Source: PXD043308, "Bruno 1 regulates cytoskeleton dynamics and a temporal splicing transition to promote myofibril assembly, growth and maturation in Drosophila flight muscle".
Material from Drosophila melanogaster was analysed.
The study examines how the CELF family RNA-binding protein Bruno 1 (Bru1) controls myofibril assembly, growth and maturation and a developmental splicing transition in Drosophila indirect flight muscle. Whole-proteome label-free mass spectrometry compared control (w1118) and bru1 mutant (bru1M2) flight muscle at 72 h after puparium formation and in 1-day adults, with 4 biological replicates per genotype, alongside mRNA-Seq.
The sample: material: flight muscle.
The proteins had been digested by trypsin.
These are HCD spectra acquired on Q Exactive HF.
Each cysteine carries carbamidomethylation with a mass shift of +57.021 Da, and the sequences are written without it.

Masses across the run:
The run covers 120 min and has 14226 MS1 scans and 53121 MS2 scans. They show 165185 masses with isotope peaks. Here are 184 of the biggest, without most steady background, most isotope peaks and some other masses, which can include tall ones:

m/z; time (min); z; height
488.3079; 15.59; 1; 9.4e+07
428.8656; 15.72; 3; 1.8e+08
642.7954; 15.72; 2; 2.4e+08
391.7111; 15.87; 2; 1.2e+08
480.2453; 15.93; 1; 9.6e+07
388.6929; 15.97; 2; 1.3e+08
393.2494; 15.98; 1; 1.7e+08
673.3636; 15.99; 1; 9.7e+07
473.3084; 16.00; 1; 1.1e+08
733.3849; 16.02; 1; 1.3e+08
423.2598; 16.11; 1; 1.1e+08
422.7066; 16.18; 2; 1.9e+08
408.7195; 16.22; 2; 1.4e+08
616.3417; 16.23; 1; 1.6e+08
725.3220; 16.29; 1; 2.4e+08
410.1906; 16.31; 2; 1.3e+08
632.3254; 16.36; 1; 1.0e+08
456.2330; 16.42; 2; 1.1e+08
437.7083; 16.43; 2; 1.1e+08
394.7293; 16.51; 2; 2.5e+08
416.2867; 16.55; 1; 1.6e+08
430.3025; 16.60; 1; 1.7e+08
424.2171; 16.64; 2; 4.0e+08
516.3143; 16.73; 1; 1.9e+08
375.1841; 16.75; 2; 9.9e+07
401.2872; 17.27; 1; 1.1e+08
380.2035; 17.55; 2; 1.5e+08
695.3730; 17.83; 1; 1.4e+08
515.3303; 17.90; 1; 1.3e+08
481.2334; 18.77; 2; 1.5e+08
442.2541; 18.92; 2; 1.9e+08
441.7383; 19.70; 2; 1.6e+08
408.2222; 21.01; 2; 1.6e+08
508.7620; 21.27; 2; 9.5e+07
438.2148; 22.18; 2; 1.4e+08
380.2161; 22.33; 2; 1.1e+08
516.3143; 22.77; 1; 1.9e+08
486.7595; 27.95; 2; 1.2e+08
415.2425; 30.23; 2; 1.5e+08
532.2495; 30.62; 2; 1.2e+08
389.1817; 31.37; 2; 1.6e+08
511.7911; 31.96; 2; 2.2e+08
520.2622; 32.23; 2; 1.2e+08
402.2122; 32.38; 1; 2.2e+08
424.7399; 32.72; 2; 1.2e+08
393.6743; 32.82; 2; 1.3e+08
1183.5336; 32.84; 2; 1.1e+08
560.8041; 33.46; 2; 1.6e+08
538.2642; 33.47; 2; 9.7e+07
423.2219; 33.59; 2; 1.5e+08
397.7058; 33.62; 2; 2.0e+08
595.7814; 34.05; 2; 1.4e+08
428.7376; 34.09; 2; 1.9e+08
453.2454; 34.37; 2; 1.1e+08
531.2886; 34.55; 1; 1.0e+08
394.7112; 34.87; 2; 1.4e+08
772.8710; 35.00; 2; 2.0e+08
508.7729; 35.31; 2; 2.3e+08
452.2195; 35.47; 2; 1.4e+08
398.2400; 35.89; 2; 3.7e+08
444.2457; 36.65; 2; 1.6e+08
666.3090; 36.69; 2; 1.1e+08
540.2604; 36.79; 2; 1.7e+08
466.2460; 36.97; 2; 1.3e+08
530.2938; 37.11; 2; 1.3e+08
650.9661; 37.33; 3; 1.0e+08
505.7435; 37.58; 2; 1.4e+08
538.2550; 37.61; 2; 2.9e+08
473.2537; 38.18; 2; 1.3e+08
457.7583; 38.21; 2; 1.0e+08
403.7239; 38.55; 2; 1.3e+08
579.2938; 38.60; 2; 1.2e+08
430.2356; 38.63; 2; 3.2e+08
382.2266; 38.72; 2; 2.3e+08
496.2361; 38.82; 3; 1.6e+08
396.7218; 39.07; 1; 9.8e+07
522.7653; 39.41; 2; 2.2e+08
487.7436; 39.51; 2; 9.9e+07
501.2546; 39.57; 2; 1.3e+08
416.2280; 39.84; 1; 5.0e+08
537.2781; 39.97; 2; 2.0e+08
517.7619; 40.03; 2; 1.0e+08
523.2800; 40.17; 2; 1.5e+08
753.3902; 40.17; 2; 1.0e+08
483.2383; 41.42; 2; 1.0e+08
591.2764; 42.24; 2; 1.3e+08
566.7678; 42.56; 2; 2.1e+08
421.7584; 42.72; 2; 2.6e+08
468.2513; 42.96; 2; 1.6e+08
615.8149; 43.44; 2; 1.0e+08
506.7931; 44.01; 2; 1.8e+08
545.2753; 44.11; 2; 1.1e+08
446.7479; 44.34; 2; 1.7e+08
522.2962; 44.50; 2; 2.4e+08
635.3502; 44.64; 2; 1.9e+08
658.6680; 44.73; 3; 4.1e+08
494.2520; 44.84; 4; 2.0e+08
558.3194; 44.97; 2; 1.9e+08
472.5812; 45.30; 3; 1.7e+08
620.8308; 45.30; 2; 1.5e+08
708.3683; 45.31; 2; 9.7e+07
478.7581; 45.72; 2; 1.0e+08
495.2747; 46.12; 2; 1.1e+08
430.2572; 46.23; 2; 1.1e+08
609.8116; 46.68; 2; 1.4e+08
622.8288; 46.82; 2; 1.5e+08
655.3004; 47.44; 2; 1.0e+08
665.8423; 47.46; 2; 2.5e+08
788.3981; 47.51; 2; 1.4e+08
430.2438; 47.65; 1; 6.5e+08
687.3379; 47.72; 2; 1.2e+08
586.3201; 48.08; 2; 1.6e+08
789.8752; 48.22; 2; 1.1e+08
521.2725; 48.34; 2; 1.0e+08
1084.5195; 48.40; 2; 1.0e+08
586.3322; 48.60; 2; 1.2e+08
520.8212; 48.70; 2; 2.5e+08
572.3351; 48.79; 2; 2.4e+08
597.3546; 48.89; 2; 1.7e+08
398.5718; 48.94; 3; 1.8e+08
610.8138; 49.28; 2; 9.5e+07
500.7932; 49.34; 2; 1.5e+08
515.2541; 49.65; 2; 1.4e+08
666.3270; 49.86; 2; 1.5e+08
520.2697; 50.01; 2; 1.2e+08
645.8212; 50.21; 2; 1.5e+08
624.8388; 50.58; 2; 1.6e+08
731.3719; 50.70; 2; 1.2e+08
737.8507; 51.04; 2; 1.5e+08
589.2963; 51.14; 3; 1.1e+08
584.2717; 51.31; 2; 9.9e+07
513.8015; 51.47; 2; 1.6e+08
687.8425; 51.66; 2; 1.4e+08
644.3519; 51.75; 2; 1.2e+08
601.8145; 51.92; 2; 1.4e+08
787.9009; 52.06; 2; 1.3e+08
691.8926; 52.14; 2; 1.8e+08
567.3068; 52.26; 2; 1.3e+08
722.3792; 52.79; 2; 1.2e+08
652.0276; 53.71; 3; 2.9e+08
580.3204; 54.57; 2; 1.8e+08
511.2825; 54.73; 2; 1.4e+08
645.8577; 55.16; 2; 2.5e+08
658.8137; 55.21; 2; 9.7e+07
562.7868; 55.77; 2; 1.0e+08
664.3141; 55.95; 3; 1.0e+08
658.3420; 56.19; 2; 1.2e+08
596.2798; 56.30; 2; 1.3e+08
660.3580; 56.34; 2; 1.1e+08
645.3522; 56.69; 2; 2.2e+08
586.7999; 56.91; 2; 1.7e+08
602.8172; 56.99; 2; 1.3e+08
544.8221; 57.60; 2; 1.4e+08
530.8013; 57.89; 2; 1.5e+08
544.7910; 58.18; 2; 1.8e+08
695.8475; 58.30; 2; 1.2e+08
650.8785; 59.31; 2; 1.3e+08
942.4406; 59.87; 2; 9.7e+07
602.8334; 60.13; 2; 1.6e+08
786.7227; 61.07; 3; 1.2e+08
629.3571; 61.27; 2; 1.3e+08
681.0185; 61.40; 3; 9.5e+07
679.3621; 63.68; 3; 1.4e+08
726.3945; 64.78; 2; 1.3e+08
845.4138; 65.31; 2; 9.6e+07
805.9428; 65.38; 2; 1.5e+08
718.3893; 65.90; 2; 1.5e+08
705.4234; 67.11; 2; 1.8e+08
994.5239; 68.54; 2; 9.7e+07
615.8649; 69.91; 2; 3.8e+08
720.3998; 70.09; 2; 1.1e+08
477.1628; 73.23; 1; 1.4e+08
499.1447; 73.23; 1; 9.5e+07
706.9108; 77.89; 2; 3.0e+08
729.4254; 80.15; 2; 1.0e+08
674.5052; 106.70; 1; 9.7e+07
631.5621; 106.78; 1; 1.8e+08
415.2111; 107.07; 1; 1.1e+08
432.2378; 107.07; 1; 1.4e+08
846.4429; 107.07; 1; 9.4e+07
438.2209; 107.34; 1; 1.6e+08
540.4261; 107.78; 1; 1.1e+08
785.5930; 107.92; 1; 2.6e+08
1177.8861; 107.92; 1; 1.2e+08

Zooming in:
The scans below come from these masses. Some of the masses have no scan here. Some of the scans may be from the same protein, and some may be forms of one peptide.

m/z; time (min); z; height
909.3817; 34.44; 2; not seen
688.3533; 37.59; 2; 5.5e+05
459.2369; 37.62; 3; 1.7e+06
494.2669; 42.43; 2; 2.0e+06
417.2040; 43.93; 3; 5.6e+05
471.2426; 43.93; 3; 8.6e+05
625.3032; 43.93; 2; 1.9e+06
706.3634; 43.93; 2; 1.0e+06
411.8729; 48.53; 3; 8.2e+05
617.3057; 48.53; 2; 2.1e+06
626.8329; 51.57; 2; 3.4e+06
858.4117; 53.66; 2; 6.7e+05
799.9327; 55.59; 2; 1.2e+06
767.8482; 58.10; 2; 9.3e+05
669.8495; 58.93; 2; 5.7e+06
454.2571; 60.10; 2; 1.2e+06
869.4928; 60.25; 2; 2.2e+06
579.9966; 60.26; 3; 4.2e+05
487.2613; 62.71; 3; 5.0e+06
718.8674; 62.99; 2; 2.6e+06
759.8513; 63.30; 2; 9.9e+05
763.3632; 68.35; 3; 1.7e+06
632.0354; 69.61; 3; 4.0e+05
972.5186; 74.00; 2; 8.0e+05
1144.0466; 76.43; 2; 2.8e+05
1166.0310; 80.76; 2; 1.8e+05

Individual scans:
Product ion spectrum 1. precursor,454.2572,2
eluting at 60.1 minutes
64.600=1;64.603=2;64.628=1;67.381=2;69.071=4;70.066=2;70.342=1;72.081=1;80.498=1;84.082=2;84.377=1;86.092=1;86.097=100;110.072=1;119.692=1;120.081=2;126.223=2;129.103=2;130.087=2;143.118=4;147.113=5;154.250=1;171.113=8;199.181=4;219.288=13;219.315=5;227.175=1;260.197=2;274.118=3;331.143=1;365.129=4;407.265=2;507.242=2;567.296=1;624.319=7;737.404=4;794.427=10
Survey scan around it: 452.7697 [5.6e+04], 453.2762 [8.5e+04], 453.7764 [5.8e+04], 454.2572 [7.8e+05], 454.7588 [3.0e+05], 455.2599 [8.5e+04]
Matched peaks: 147.113 [y1], 260.197 [y2], 407.265 [y3], 567.296 [y4], 624.319 [y5], 737.404 [y6], 794.427 [y7], 171.113 [b2], 129.103 [y1-H2O], 130.087 [y1-NH3], 143.118 [a2], 331.143 [int(LGC)], 365.129 [int(GCF)], 84.082 [imm(K-NH3)], 86.097 [imm(L/I)], 120.081 [imm(F)]
Proposed peptide: IGLGCFLK
Probability: 99%
Protein: Fatty acid synthase (FASN3, Q7PLB8)

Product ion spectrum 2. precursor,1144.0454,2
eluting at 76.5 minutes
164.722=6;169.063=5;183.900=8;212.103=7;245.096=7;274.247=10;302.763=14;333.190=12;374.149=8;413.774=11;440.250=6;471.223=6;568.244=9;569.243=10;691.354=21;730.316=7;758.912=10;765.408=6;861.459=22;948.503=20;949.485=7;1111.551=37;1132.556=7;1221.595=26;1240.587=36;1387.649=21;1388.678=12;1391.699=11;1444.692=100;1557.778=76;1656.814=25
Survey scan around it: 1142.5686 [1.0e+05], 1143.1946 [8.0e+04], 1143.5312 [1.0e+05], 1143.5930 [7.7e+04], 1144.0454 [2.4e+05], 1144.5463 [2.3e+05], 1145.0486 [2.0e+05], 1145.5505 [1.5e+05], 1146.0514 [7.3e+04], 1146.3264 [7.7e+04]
Matched peaks: 333.190 [y3], 691.354 [y6], 861.459 [y8], 948.503 [y9], 1111.551 [y10], 1240.587 [y11], 1387.649 [y12], 1444.692 [y13], 1557.778 [y14], 1656.814 [y15], 471.223 [b4], 730.316 [b6], 374.149 [int(NCV)]
Proposed peptide: IDQNCVLGFEYSGINMLTGR
Probability: 99%
Protein: Fatty acid synthase (FASN3, Q7PLB8)

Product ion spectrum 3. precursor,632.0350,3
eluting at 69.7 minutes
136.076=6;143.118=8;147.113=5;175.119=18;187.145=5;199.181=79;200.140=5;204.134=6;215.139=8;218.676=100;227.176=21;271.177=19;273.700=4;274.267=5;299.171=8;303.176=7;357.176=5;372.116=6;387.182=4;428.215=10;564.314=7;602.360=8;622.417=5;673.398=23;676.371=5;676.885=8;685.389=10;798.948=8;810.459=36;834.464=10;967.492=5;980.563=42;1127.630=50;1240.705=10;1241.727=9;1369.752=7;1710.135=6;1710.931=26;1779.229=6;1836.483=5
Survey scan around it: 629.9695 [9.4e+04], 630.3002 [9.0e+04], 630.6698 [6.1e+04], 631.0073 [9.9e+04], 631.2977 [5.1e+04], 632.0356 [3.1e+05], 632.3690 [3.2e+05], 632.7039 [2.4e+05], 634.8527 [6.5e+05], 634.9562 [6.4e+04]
Matched peaks: 175.119 [y1], 303.176 [y2], 602.360 [y5], 673.398 [y6], 810.459 [y7], 980.563 [y9], 1127.630 [y10], 564.314 [y10^2], 1240.705 [y11], 1369.752 [y12], 685.389 [y12^2], 798.948 [y15^2], 834.464 [y16^2], 227.176 [b2], 676.371 [y12-H2O^2], 199.181 [a2], 299.171 [int(IAGG)], 357.176 [int(GGIE)]
Proposed peptide: IIAGGIEIFGLHASLVQR
Probability: 99%
Protein: Fatty acid synthase (FASN3, Q7PLB8)

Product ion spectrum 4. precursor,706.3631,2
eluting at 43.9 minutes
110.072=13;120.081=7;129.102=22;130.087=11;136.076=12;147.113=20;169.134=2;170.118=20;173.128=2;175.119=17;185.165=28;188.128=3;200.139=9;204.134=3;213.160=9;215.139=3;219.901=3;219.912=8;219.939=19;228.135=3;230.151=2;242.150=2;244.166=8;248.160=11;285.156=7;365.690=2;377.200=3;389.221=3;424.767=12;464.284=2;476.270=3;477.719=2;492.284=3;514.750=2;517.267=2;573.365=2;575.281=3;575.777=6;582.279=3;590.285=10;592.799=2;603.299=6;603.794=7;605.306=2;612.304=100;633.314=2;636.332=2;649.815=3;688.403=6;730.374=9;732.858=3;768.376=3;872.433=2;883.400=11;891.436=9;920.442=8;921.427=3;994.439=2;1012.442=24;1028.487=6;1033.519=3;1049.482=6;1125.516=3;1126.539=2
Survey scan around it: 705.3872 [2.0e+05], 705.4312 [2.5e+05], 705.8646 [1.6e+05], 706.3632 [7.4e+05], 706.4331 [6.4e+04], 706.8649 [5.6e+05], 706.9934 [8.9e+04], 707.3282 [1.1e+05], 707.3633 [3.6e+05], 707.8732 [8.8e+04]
Matched peaks: 147.113 [y1], 248.160 [y2], 492.284 [y4], 891.436 [y7], 1028.487 [y8], 514.750 [y8^2], 592.799 [y10^2], 649.815 [y11^2], 228.135 [b2], 285.156 [b3], 920.442 [b8], 1033.519 [b9], 517.267 [b9^2], 633.314 [b11^2], 129.102 [y1-H2O], 130.087 [y1-NH3], 230.151 [y2-H2O], 590.285 [y5-NH3], 200.139 [a2], 110.072 [imm(H)], 120.081 [imm(F)]
Proposed peptide: INGVHHFDLMTK
Probability: 99%
Protein: Fatty acid synthase (FASN3, Q7PLB8)

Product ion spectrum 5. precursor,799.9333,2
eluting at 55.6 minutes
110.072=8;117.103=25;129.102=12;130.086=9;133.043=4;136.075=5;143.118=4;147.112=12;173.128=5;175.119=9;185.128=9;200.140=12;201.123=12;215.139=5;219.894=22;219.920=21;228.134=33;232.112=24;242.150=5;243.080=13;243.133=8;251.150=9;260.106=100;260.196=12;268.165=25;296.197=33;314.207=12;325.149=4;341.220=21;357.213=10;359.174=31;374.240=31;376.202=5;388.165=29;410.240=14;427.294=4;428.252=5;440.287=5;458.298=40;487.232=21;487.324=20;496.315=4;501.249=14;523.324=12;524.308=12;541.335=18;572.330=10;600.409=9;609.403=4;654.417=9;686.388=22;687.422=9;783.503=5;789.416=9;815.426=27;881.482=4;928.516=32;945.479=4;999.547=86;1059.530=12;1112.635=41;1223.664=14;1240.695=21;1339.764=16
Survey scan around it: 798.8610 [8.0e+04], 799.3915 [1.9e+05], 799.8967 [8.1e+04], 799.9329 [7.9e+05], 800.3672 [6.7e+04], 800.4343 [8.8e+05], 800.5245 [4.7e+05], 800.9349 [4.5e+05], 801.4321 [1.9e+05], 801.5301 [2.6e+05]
Matched peaks: 147.112 [y1], 260.196 [y2], 458.298 [y4], 572.330 [y5], 686.388 [y6], 815.426 [y7], 928.516 [y8], 999.547 [y9], 1112.635 [y10], 1240.695 [y11], 1339.764 [y12], 260.106 [b2], 359.174 [b3], 487.232 [b4], 129.102 [y1-H2O], 130.086 [y1-NH3], 440.287 [y4-H2O], 1223.664 [y11-NH3], 232.112 [a2], 185.128 [int(IA)], 200.140 [int(VQ-CO)], 215.139 [int(TL)], 228.134 [int(VQ)], 242.150 [int(QI)], 243.133 [int(IE)], 341.220 [int(VQI)], 388.165 [int(CVQ)], 501.249 [int(CVQI)], 133.043 [imm(C(cam))]
Proposed peptide: VCVQIAIENNPTLK
Probability: 99%
Protein: Fatty acid synthase (FASN3, Q7PLB8)

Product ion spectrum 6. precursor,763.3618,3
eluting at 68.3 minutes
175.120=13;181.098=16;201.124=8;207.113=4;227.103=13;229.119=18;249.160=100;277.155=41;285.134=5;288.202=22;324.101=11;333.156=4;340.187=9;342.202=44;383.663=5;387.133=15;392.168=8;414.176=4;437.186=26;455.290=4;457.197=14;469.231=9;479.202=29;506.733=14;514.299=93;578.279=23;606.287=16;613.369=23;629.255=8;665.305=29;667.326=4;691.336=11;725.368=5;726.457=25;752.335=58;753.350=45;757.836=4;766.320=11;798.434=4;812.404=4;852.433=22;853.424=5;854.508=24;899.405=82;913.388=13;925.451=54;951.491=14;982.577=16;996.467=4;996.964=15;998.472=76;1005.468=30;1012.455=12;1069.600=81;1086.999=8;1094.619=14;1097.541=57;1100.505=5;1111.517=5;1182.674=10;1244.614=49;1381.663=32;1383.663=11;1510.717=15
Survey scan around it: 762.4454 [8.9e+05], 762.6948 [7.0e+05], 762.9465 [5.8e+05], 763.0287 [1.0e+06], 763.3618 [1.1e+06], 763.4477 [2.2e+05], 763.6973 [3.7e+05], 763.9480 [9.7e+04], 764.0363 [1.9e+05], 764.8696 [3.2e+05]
Matched peaks: 175.120 [y1], 392.168 [y3], 479.202 [y4], 578.279 [y5], 665.305 [y6], 333.156 [y6^2], 752.335 [y7], 899.405 [y8], 998.472 [y9], 1097.541 [y10], 1244.614 [y11], 1381.663 [y12], 691.336 [y12^2], 1510.717 [y13], 812.404 [y14^2], 925.451 [y16^2], 1005.468 [y17^2], 1086.999 [y18^2], 277.155 [b2], 437.186 [b3], 996.467 [y17-H2O^2], 996.964 [y17-NH3^2], 249.160 [a2], 227.103 [int(PE)], 285.134 [int(HF)], 324.101 [int(YC)], 340.187 [int(PEL)], 387.133 [int(CPE)], 414.176 [int(EHF)], 469.231 [int(PELE)], 606.287 [int(PELEH)]
Proposed peptide: IYCPELEHFVVFSSVSCGR isolated at M+2
Probability: 99%
Protein: Fatty acid synthase (FASN3, Q7PLB8)

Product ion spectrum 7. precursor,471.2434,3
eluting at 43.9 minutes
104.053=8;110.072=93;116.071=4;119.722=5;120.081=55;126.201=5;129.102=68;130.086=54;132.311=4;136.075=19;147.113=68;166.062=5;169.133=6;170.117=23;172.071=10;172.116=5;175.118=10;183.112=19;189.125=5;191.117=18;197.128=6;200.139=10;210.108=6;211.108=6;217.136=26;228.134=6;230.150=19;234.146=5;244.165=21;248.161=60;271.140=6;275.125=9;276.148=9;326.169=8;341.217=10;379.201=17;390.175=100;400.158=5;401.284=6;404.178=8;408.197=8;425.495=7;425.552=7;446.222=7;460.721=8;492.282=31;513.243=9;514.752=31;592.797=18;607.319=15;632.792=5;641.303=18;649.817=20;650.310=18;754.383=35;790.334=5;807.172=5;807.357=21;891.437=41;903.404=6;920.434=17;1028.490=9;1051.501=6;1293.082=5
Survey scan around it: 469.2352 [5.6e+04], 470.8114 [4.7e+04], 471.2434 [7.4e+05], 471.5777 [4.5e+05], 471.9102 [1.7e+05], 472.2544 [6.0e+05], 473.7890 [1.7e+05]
The same neutral mass as scan 4, in a different charge state and at about the same time. Recurring here: scan 4's y1, y2, y4, y7, y8, y8^2, y10^2 and y11^2.
Matched peaks: 147.113 [y1], 248.161 [y2], 379.201 [y3], 492.282 [y4], 754.383 [y6], 891.437 [y7], 446.222 [y7^2], 1028.490 [y8], 514.752 [y8^2], 592.797 [y10^2], 649.817 [y11^2], 228.134 [b2], 920.434 [b8], 460.721 [b8^2], 129.102 [y1-H2O], 130.086 [y1-NH3], 230.150 [y2-H2O], 116.071 [y2-NH3^2], 211.108 [b2-NH3], 903.404 [b8-NH3], 200.139 [a2], 172.071 [int(NG)], 271.140 [int(NGV)], 275.125 [int(HH)], 400.158 [int(HFD)], 408.197 [int(NGVH)], 513.243 [int(HFDL)], 104.053 [imm(M)], 110.072 [imm(H)], 120.081 [imm(F)]
Proposed peptide: INGVHHFDLMTK
Probability: 99%
Protein: Fatty acid synthase (FASN3, Q7PLB8)

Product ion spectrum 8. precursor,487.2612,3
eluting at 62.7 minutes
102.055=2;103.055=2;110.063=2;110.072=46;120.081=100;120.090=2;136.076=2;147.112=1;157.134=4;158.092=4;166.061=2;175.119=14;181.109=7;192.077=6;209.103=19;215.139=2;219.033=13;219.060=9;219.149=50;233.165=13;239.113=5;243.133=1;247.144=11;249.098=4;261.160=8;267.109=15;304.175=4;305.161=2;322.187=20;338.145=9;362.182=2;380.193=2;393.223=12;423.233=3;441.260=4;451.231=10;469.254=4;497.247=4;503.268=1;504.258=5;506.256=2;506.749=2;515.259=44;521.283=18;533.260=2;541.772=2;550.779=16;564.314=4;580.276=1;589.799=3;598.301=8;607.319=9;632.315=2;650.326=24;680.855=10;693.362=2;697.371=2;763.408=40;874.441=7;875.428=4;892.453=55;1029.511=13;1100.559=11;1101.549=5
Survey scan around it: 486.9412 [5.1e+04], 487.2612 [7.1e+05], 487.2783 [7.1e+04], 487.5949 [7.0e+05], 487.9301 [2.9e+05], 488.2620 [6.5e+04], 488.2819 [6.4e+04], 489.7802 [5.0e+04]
Matched peaks: 175.119 [y1], 322.187 [y2], 393.223 [y3], 521.283 [y4], 650.326 [y5], 763.408 [y6], 892.453 [y7], 1029.511 [y8], 515.259 [y8^2], 1100.559 [y9], 550.779 [y9^2], 607.319 [y10^2], 680.855 [y11^2], 247.144 [b2], 697.371 [b6], 158.092 [y1-NH3], 304.175 [y2-H2O], 305.161 [y2-NH3], 504.258 [y4-NH3], 632.315 [y5-H2O], 874.441 [y7-H2O], 875.428 [y7-NH3], 506.256 [y8-H2O^2], 506.749 [y8-NH3^2], 541.772 [y9-H2O^2], 219.149 [a2], 181.109 [int(AH-CO)], 209.103 [int(AH)], 215.139 [int(EI-CO)], 233.165 [int(FL-CO)], 239.113 [int(HE-CO)], 243.133 [int(EI)], 249.098 [int(HE-H2O)], 261.160 [int(FL)], 267.109 [int(HE)], 338.145 [int(AHE)], 362.182 [int(HEI-H2O)], 380.193 [int(HEI)], 451.231 [int(LAHE)], 469.254 [int(FLAH)], 102.055 [imm(E)], 110.072 [imm(H)], 120.081 [imm(F)]
Proposed peptide: VFLAHEIEQAFR
Probability: 99%
Protein: Fatty acid synthase (FASN3, Q7PLB8)

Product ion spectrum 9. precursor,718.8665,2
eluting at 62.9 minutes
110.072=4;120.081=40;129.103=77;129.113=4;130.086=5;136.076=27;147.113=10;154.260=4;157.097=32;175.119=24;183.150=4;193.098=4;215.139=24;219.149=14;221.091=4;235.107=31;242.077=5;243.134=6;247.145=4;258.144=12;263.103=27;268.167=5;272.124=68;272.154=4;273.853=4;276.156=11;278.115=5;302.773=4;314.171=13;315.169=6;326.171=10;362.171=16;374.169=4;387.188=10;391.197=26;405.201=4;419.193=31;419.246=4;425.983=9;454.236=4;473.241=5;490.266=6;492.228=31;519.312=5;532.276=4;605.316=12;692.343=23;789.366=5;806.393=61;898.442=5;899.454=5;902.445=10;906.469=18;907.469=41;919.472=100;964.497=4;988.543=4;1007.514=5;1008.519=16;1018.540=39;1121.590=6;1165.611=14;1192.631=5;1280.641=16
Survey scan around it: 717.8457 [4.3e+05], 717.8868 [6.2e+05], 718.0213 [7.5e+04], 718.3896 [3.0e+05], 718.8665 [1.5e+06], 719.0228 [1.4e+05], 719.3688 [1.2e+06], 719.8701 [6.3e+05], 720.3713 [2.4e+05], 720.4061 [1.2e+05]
Matched peaks: 147.113 [y1], 276.156 [y2], 405.201 [y3], 492.228 [y4], 605.316 [y5], 692.343 [y6], 806.393 [y7], 919.472 [y8], 1018.540 [y9], 1165.611 [y10], 1280.641 [y11], 157.097 [b2], 272.124 [b3], 419.193 [b4], 130.086 [y1-NH3], 258.144 [y2-H2O], 387.188 [y3-H2O], 789.366 [y7-NH3], 902.445 [y8-NH3], 129.103 [a2], 391.197 [a4], 219.149 [int(FV-CO)], 235.107 [int(DF-CO)], 247.145 [int(FV)], 263.103 [int(DF)], 315.169 [int(LNS)], 362.171 [int(VDF)], 120.081 [imm(F)]
Proposed peptide: GVDFVLNSLSEEK
Probability: 99%
Protein: Fatty acid synthase (FASN3, Q7PLB8)

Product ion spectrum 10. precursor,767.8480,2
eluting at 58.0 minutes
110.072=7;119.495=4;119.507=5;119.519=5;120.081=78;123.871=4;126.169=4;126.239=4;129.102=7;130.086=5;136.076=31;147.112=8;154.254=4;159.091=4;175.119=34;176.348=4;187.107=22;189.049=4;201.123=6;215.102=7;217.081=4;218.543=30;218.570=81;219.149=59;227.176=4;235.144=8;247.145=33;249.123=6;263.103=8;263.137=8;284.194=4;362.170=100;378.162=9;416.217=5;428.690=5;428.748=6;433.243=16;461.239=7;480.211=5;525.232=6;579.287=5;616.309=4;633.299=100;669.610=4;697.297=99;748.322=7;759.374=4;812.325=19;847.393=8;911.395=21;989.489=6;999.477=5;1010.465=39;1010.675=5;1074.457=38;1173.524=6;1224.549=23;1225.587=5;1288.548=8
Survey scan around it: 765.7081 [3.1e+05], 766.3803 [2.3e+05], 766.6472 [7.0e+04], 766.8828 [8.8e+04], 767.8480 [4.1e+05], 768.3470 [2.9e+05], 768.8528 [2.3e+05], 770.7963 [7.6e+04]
Matched peaks: 175.119 [y1], 697.297 [y5], 812.325 [y6], 911.395 [y7], 1074.457 [y8], 1173.524 [y9], 1288.548 [y10], 247.145 [b2], 362.170 [b3], 461.239 [b4], 633.299 [y5-CH4SO], 748.322 [y6-CH4SO], 847.393 [y7-CH4SO], 1010.465 [y8-CH4SO], 1224.549 [y10-CH4SO], 219.149 [a2], 433.243 [a4], 187.107 [int(DV-CO)], 215.102 [int(DV)], 235.144 [int(VY-CO)], 263.103 [int(FD)], 263.137 [int(VY)], 525.232 [int(FDVY)], 120.081 [imm(F)], 136.076 [imm(Y)]
Proposed peptide: VFDVYVDPM[Oxidation]YDR
Probability: 99%
Protein: Fatty acid synthase (FASN3, Q7PLB8)

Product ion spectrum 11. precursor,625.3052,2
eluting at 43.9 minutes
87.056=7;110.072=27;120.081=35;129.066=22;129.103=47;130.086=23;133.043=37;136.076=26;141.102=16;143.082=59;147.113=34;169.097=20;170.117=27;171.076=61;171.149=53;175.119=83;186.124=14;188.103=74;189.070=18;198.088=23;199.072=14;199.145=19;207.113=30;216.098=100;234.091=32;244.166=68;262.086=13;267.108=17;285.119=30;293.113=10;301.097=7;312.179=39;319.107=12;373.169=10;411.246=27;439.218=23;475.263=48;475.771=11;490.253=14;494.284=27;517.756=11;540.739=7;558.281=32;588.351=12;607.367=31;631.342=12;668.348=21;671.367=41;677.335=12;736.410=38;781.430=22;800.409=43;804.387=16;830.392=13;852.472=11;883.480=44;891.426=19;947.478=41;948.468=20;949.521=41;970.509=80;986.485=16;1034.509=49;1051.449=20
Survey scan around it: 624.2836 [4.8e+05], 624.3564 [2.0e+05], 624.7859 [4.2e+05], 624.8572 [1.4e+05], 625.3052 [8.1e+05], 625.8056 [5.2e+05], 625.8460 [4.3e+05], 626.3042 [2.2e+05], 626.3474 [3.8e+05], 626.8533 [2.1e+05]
Matched peaks: 175.119 [y1], 312.179 [y2], 411.246 [y3], 558.281 [y4], 671.367 [y5], 800.409 [y6], 947.478 [y7], 1034.509 [y8], 517.756 [y8^2], 216.098 [b2], 494.284 [y4-CH4SO], 607.367 [y5-CH4SO], 736.410 [y6-CH4SO], 883.480 [y7-CH4SO], 970.509 [y8-CH4SO], 198.088 [b2-H2O], 199.072 [b2-NH3], 285.119 [b3-H2O], 87.056 [a1], 188.103 [a2], 110.072 [imm(H)], 120.081 [imm(F)]
Proposed peptide: NTSFELM[Oxidation]VHR
Probability: 99%
Protein: Fatty acid synthase (FASN3, Q7PLB8)
Likely co-fragmented peptide: VVCSGAWVEDK, 2+, precursor 625.30. Ions: 147.113 [y1], 199.145 [b2], 490.253 [y4], 804.387 [y7], 891.426 [y8], 1051.449 [y9]

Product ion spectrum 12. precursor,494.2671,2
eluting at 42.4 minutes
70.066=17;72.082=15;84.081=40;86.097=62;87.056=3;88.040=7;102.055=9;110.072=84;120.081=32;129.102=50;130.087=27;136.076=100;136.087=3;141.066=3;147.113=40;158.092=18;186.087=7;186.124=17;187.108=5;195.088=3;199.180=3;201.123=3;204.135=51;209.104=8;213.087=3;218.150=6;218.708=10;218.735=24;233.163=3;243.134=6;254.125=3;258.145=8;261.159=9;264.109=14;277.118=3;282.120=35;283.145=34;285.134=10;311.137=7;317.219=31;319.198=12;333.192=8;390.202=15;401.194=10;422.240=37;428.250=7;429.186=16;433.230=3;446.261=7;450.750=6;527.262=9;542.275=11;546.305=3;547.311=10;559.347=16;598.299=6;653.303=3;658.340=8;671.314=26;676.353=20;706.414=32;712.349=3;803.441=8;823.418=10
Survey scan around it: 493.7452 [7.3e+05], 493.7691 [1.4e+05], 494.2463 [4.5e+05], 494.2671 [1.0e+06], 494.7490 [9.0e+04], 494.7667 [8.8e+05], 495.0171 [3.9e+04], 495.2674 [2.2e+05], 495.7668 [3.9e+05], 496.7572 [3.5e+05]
Matched peaks: 147.113 [y1], 204.135 [y2], 317.219 [y3], 446.261 [y4], 559.347 [y5], 706.414 [y6], 422.240 [y7^2], 450.750 [y8^2], 282.120 [b3], 429.186 [b4], 542.275 [b5], 671.314 [b6], 129.102 [y1-H2O], 130.087 [y1-NH3], 186.124 [y2-H2O], 187.108 [y2-NH3], 428.250 [y4-H2O], 264.109 [b3-H2O], 653.303 [b6-H2O], 823.418 [b8-H2O], 254.125 [a3], 401.194 [a4], 195.088 [int(GH)], 233.163 [int(FL-CO)], 243.134 [int(LE)], 261.159 [int(FL)], 285.134 [int(HF)], 390.202 [int(FLE)], 527.262 [int(HFLE)], 84.081 [imm(K-NH3)], 86.097 [imm(L/I)], 102.055 [imm(E)], 110.072 [imm(H)], 120.081 [imm(F)]
Proposed peptide: SGHFLEIGK
Probability: 99%
Protein: Fatty acid synthase (FASN3, Q7PLB8)

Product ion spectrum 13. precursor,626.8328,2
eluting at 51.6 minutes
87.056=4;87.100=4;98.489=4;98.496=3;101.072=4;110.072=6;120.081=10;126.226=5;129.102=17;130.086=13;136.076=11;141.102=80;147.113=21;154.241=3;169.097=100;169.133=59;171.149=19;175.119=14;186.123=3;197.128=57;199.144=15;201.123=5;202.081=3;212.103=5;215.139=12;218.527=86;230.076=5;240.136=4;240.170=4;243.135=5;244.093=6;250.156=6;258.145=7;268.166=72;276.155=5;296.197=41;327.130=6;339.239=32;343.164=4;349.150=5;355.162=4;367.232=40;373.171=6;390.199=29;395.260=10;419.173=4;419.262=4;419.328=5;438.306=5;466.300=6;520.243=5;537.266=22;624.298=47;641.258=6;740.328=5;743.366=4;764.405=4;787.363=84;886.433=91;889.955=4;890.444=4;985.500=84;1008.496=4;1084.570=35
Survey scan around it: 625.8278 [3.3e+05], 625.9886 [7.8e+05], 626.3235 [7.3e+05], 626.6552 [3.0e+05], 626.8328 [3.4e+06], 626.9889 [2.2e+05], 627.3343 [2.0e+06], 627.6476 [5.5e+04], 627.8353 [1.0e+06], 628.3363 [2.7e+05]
Matched peaks: 147.113 [y1], 276.155 [y2], 390.199 [y3], 537.266 [y4], 624.298 [y5], 787.363 [y6], 886.433 [y7], 985.500 [y8], 1084.570 [y9], 169.097 [b2], 268.166 [b3], 367.232 [b4], 466.300 [b5], 129.102 [y1-H2O], 130.086 [y1-NH3], 258.145 [y2-H2O], 373.171 [y3-NH3], 520.243 [y4-NH3], 250.156 [b3-H2O], 141.102 [a2], 240.170 [a3], 339.239 [a4], 438.306 [a5], 169.133 [int(PV-CO)], 171.149 [int(VV-CO)], 197.128 [int(PV)], 199.144 [int(VV)], 244.093 [int(NE)], 296.197 [int(PVV)], 349.150 [int(SFN)], 87.056 [imm(N)], 120.081 [imm(F)], 136.076 [imm(Y)]
Proposed peptide: APVVVYSFNEK
Probability: 99%
Protein: Fatty acid synthase (FASN3, Q7PLB8)

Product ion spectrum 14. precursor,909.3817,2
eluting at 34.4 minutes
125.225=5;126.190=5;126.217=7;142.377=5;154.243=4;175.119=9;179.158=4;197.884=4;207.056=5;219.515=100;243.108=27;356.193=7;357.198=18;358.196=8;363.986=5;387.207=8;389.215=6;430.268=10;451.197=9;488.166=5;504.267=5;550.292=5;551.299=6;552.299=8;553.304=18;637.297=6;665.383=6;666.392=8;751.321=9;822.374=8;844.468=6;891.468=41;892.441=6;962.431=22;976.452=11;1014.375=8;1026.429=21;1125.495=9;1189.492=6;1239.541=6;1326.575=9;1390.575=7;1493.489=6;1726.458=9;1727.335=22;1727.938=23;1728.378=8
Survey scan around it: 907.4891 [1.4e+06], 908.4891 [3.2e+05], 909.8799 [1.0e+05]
Matched peaks: 175.119 [y1], 451.197 [y3], 637.297 [y5], 822.374 [y7], 1026.429 [y9], 1189.492 [y10], 1390.575 [y12], 243.108 [b3], 962.431 [y9-CH4SO], 1125.495 [y10-CH4SO], 1239.541 [y11-CH4SO], 1326.575 [y12-CH4SO]
Proposed peptide: GNAGQSNYGM[Oxidation]ANSVM[Oxidation]ER
Probability: 99%
Protein: Fatty acid synthase (FASN3, Q7PLB8)

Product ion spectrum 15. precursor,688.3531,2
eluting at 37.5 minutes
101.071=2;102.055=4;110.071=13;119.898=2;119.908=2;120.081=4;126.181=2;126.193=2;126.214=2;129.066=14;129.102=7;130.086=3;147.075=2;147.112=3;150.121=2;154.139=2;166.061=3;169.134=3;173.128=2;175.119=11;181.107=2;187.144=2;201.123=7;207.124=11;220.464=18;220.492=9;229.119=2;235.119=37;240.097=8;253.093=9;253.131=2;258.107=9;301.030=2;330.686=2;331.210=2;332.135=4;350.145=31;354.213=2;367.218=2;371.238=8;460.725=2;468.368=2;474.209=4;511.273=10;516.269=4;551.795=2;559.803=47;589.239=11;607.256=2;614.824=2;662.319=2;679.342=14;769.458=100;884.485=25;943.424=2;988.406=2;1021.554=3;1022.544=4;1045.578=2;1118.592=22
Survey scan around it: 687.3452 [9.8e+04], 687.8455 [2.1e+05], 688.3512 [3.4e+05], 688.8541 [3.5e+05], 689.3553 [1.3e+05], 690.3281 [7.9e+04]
Matched peaks: 175.119 [y1], 371.238 [y3], 769.458 [y7], 884.485 [y8], 1021.554 [y9], 511.273 [y9^2], 1118.592 [y10], 559.803 [y10^2], 258.107 [b2], 607.256 [b5], 354.213 [y3-NH3], 614.824 [y11-H2O^2], 240.097 [b2-H2O], 474.209 [b4-H2O], 589.239 [b5-H2O], 102.055 [a1], 679.342 [precursor-H2O^2], 207.124 [int(PH-CO)], 235.119 [int(PH)], 253.093 [int(HD)], 350.145 [int(PHD)], 101.071 [imm(Q)], 110.071 [imm(H)]
Proposed peptide: EQPHDPSTLPVR
Probability: 99%
Protein: Fatty acid synthase (FASN3, Q7PLB8)

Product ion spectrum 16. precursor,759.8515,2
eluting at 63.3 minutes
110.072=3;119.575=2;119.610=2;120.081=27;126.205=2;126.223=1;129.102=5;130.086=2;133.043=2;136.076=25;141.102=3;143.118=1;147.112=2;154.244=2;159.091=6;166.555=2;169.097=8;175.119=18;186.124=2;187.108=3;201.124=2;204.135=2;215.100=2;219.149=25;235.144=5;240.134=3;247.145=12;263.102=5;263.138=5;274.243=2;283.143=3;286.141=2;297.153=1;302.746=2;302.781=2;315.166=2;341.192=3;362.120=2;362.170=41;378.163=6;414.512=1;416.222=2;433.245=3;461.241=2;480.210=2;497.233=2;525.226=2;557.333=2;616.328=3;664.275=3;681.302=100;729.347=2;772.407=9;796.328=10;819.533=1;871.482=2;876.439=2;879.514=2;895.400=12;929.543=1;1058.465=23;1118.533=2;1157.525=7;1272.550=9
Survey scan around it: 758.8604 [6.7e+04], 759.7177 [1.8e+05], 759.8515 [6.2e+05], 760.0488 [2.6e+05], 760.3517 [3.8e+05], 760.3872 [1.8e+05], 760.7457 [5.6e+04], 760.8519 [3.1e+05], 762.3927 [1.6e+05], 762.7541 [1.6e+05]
Against scan 10, the neutral mass is about 15.99 Da lighter. Shared peaks include that scan's b2, b3, b4 and y1. Shifted by that mass: that scan's y5 to 681.302, y6 to 796.328, y7 to 895.400, y8 to 1058.465, y9 to 1157.525.
Matched peaks: 175.119 [y1], 681.302 [y5], 796.328 [y6], 895.400 [y7], 1058.465 [y8], 1157.525 [y9], 1272.550 [y10], 247.145 [b2], 362.170 [b3], 461.241 [b4], 664.275 [y5-NH3], 219.149 [a2], 433.245 [a4], 187.108 [int(DV-CO)], 215.100 [int(DV)], 235.144 [int(VY-CO)], 263.102 [int(FD)], 263.138 [int(VY)], 378.163 [int(DVY)], 120.081 [imm(F)], 136.076 [imm(Y)]
Proposed peptide: VFDVYVDPMYDR
Probability: 99%
Protein: Fatty acid synthase (FASN3, Q7PLB8)
Likely co-fragmented peptide: APAVGIDLGTTYSCVGVFQHGK, 3+, precursor 759.72. Ions: 147.112 [y1], 169.097 [b2], 204.135 [y2], 240.134 [b3], 341.192 [y3], 772.407 [y7], 871.482 [y8], 1118.533 [y10]

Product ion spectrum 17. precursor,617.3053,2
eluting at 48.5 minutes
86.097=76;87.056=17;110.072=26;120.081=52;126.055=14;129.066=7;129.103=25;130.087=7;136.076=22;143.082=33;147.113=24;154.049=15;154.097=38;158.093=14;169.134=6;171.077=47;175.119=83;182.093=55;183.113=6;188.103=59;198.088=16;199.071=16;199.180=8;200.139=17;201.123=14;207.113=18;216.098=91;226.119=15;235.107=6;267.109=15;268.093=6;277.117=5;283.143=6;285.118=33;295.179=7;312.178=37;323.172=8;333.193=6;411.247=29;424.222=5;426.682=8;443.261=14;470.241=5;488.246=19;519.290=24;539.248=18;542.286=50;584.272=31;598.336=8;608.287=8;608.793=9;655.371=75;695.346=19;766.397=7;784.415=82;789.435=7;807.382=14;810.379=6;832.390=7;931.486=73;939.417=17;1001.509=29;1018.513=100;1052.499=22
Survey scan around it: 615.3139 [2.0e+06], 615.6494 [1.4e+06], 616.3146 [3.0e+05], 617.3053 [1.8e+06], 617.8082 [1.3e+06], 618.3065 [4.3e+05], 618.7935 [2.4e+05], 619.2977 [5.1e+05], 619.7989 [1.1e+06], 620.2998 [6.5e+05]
Relative to scan 11, the neutral mass is about 16.00 Da lighter. Shared peaks include that scan's b2, y1, y2 and y3. Moved by the same mass: scan 11's y4 to 542.286, y5 to 655.371, y6 to 784.415, y7 to 931.486, y8 to 1018.513.
Matched peaks: 175.119 [y1], 312.178 [y2], 411.247 [y3], 542.286 [y4], 655.371 [y5], 784.415 [y6], 931.486 [y7], 1018.513 [y8], 216.098 [b2], 158.093 [y1-NH3], 766.397 [y6-H2O], 198.088 [b2-H2O], 199.071 [b2-NH3], 285.118 [b3-H2O], 87.056 [a1], 188.103 [a2], 608.793 [precursor-NH3^2], 207.113 [int(SF-CO)], 235.107 [int(SF)], 277.117 [int(FE)], 86.097 [imm(L/I)], 110.072 [imm(H)], 120.081 [imm(F)]
Proposed peptide: NTSFELMVHR
Probability: 99%
Protein: Fatty acid synthase (FASN3, Q7PLB8)

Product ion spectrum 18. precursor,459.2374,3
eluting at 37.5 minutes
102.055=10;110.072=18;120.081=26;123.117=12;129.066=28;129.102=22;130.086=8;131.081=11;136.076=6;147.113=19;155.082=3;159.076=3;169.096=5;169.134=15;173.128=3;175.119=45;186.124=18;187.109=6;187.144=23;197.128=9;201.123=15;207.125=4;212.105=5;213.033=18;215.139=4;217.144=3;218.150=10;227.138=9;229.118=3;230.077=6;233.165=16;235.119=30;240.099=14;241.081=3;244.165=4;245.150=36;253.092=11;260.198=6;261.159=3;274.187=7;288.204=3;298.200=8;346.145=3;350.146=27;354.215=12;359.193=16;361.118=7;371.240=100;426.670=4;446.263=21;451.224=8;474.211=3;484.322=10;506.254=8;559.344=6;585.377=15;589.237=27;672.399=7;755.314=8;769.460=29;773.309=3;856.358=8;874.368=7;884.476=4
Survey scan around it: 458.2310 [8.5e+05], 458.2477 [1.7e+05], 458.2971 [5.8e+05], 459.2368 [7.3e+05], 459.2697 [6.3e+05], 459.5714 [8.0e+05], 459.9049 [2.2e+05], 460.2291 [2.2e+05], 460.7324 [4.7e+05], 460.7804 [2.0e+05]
Same neutral mass as scan 15, in a different charge state and at about the same time. The peaks in common include that scan's y1, y3, y7 and y8.
Matched peaks: 175.119 [y1], 274.187 [y2], 371.240 [y3], 186.124 [y3^2], 484.322 [y4], 585.377 [y5], 672.399 [y6], 769.460 [y7], 884.476 [y8], 354.215 [y3-NH3], 240.099 [b2-H2O], 241.081 [b2-NH3], 474.211 [b4-H2O], 589.237 [b5-H2O], 773.309 [b7-H2O], 874.368 [b8-H2O], 102.055 [a1], 350.146 [int(PHD)], 110.072 [imm(H)]
Proposed peptide: EQPHDPSTLPVR
Probability: 99%
Protein: Fatty acid synthase (FASN3, Q7PLB8)

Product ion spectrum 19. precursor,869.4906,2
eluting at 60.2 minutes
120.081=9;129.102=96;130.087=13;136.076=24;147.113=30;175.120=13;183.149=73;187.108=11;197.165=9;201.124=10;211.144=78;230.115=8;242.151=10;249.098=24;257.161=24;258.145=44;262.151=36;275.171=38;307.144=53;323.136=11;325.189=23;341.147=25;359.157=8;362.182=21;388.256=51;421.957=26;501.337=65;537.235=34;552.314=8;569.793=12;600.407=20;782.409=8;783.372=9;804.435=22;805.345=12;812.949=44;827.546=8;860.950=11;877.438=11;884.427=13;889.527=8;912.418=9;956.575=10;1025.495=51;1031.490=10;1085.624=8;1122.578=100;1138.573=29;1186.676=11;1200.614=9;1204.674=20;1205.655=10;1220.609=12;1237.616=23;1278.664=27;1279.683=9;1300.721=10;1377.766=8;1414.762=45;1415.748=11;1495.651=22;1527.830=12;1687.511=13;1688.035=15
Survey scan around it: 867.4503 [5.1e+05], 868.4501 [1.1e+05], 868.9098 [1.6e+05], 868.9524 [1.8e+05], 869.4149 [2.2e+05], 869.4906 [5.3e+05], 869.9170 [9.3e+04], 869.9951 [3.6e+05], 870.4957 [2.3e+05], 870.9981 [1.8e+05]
Matched peaks: 147.113 [y1], 275.171 [y2], 388.256 [y3], 501.337 [y4], 600.407 [y5], 827.546 [y7], 956.575 [y8], 1085.624 [y9], 1186.676 [y10], 1300.721 [y11], 1414.762 [y12], 1527.830 [y13], 812.949 [y14^2], 211.144 [b2], 552.314 [b5], 782.409 [b7], 1025.495 [b9], 1138.573 [b10], 129.102 [y1-H2O], 130.087 [y1-NH3], 257.161 [y2-H2O], 258.145 [y2-NH3], 804.435 [y14-NH3^2], 1220.609 [b11-NH3], 183.149 [a2], 242.151 [int(LQ)], 325.189 [int(PIN)]
Proposed peptide: IPINNTEENLVLLQK
Probability: 99%
Protein: Fatty acid synthase (FASN3, Q7PLB8)

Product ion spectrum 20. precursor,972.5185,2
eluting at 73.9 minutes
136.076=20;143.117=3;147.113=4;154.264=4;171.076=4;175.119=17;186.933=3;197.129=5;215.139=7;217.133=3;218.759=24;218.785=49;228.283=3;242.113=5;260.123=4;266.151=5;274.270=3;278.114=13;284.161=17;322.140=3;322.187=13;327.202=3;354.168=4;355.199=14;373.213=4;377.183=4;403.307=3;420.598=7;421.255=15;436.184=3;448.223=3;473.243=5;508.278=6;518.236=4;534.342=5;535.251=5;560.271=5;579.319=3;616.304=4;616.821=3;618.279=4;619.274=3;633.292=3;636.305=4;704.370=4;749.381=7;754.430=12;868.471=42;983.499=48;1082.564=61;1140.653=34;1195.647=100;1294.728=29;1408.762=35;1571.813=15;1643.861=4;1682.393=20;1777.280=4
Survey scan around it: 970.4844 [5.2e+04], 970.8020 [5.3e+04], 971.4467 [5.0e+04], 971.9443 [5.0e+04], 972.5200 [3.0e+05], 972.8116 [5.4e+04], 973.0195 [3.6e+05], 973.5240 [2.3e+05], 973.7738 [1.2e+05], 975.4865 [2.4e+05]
Matched peaks: 175.119 [y1], 322.187 [y2], 421.255 [y3], 534.342 [y4], 754.430 [y6], 868.471 [y7], 983.499 [y8], 1082.564 [y9], 1195.647 [y10], 1294.728 [y11], 1408.762 [y12], 1571.813 [y13], 215.139 [b2], 373.213 [b4], 749.381 [b7], 197.129 [b2-H2O], 284.161 [b3-H2O], 355.199 [b4-H2O], 633.292 [b6-NH3], 242.113 [int(TSA-H2O)], 260.123 [int(TSA)], 278.114 [int(YN)], 322.140 [int(SAY)], 327.202 [int(NVL)], 377.183 [int(YNV)], 436.184 [int(SAYN)], 448.223 [int(AYNV)], 136.076 [imm(Y)]
Proposed peptide: ITSAYNVLVDNGYIVFR
Probability: 99%
Protein: Fatty acid synthase (FASN3, Q7PLB8)

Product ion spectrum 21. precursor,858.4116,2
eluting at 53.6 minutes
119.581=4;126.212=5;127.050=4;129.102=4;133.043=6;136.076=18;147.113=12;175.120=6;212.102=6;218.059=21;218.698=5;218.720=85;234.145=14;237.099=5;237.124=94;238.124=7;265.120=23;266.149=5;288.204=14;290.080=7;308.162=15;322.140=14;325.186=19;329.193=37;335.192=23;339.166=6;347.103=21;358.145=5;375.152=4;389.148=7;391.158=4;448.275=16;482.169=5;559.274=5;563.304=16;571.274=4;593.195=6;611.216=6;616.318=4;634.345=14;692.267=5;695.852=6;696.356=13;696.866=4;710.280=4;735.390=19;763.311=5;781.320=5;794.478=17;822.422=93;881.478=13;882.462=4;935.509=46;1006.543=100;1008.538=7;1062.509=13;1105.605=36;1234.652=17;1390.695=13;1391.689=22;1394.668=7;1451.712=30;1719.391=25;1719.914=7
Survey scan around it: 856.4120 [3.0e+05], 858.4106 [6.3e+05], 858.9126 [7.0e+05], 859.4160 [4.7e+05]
Matched peaks: 147.113 [y1], 234.145 [y2], 335.192 [y3], 448.275 [y4], 563.304 [y5], 634.345 [y6], 735.390 [y7], 822.422 [y8], 935.509 [y9], 1006.543 [y10], 1105.605 [y11], 1234.652 [y12], 1394.668 [y13], 1451.712 [y14], 265.120 [b2], 322.140 [b3], 482.169 [b4], 611.216 [b5], 710.280 [b6], 781.320 [b7], 129.102 [y1-H2O], 593.195 [b5-H2O], 692.267 [b6-H2O], 763.311 [b7-H2O], 237.124 [a2], 218.059 [int(GC)], 290.080 [int(CE)], 347.103 [int(GCE)], 375.152 [int(STAD)], 389.148 [int(CEV)], 133.043 [imm(C(cam))], 136.076 [imm(Y)]
Proposed peptide: TYGCEVAISTADITSK
Probability: 99%
Protein: Fatty acid synthase (FASN3, Q7PLB8)

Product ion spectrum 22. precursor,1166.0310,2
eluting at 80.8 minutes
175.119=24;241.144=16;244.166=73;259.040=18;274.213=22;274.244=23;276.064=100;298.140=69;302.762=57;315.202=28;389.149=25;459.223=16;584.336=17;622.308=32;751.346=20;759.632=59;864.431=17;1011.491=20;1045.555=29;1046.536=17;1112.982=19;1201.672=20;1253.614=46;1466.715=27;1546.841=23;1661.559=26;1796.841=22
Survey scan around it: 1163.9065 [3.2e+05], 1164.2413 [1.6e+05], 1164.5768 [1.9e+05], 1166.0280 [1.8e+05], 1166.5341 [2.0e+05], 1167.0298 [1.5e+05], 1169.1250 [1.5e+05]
Matched peaks: 244.166 [y2], 315.202 [y3], 622.308 [y5], 751.346 [y6], 864.431 [y7], 1011.491 [y8], 1253.614 [y10], 1466.715 [y12], 276.064 [b2], 389.149 [b3]
Proposed peptide: DCIFSNQNVNQFLECFAPK
Probability: 99%
Protein: Fatty acid synthase (FASN3, Q7PLB8)

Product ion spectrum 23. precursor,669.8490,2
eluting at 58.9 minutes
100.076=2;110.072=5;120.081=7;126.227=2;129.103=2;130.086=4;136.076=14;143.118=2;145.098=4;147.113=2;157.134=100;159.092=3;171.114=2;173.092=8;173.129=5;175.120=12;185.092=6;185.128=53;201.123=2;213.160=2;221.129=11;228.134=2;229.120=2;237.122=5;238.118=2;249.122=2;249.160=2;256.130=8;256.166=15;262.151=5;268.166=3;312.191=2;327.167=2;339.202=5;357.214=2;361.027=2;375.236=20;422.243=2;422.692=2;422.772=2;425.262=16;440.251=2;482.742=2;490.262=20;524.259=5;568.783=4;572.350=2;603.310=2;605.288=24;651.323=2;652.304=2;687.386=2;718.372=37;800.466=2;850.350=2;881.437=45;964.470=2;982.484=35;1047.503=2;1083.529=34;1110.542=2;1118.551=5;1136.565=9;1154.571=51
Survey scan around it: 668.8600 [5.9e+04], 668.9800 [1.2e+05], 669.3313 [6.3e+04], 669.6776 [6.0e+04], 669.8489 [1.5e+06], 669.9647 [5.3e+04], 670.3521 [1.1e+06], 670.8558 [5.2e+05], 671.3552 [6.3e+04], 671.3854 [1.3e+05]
Matched peaks: 175.120 [y1], 262.151 [y2], 375.236 [y3], 490.262 [y4], 605.288 [y5], 718.372 [y6], 881.437 [y7], 982.484 [y8], 1083.529 [y9], 1154.571 [y10], 185.128 [b2], 256.166 [b3], 357.214 [b4], 964.470 [b9], 482.742 [y8-H2O^2], 1136.565 [y10-H2O], 568.783 [y10-H2O^2], 339.202 [b4-H2O], 440.251 [b5-H2O], 603.310 [b6-H2O], 157.134 [a2], 145.098 [int(AT-CO)], 173.092 [int(AT)], 173.129 [int(LS-CO)], 201.123 [int(LS)], 229.120 [int(LD)], 136.076 [imm(Y)]
Proposed peptide: AIATTYLDDLSR
Probability: 99%
Protein: Fatty acid synthase (FASN3, Q7PLB8)

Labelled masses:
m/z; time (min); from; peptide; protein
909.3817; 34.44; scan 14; GNAGQSNYGM[Oxidation]ANSVM[Oxidation]ER; FASN3
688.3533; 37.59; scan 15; EQPHDPSTLPVR; FASN3
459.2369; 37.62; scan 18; EQPHDPSTLPVR; FASN3
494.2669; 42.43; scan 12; SGHFLEIGK; FASN3
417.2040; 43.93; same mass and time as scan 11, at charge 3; NTSFELM[Oxidation]VHR; FASN3
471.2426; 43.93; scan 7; INGVHHFDLMTK; FASN3
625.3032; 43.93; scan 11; NTSFELM[Oxidation]VHR; FASN3
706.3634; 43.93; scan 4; INGVHHFDLMTK; FASN3
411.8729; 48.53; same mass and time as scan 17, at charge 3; NTSFELMVHR; FASN3
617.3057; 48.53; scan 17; NTSFELMVHR; FASN3
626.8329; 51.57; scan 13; APVVVYSFNEK; FASN3
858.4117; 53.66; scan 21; TYGCEVAISTADITSK; FASN3
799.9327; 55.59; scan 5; VCVQIAIENNPTLK; FASN3
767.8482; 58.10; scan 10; VFDVYVDPM[Oxidation]YDR; FASN3
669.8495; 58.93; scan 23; AIATTYLDDLSR; FASN3
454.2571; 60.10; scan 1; IGLGCFLK; FASN3
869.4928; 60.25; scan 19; IPINNTEENLVLLQK; FASN3
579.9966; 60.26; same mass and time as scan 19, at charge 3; IPINNTEENLVLLQK; FASN3
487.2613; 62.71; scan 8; VFLAHEIEQAFR; FASN3
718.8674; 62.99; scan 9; GVDFVLNSLSEEK; FASN3
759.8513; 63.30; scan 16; VFDVYVDPMYDR; FASN3
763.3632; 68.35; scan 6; IYCPELEHFVVFSSVSCGR isolated at M+2; FASN3
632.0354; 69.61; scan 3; IIAGGIEIFGLHASLVQR; FASN3
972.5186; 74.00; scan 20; ITSAYNVLVDNGYIVFR; FASN3
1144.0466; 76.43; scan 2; IDQNCVLGFEYSGINMLTGR; FASN3
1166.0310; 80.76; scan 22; DCIFSNQNVNQFLECFAPK; FASN3

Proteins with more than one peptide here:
- Scans 1, 2, 3, 4, 5, 6, 7, 8, 9, 10, 11, 12, 13, 14, 15, 16, 17, 18, 19, 20, 21, 22 and 23: 19 peptides of Fatty acid synthase (FASN3, Q7PLB8). These scans cover residues 1074-1085, 1092-1121, 1152-1165, 1241-1257, 1278-1292, 1327-1337, 1472-1491, 1605-1614, 1620-1632, 1643-1651, 1660-1667, 1710-1721, 1738-1749, 1809-1824 and 1852-1918 of its 2394 residues.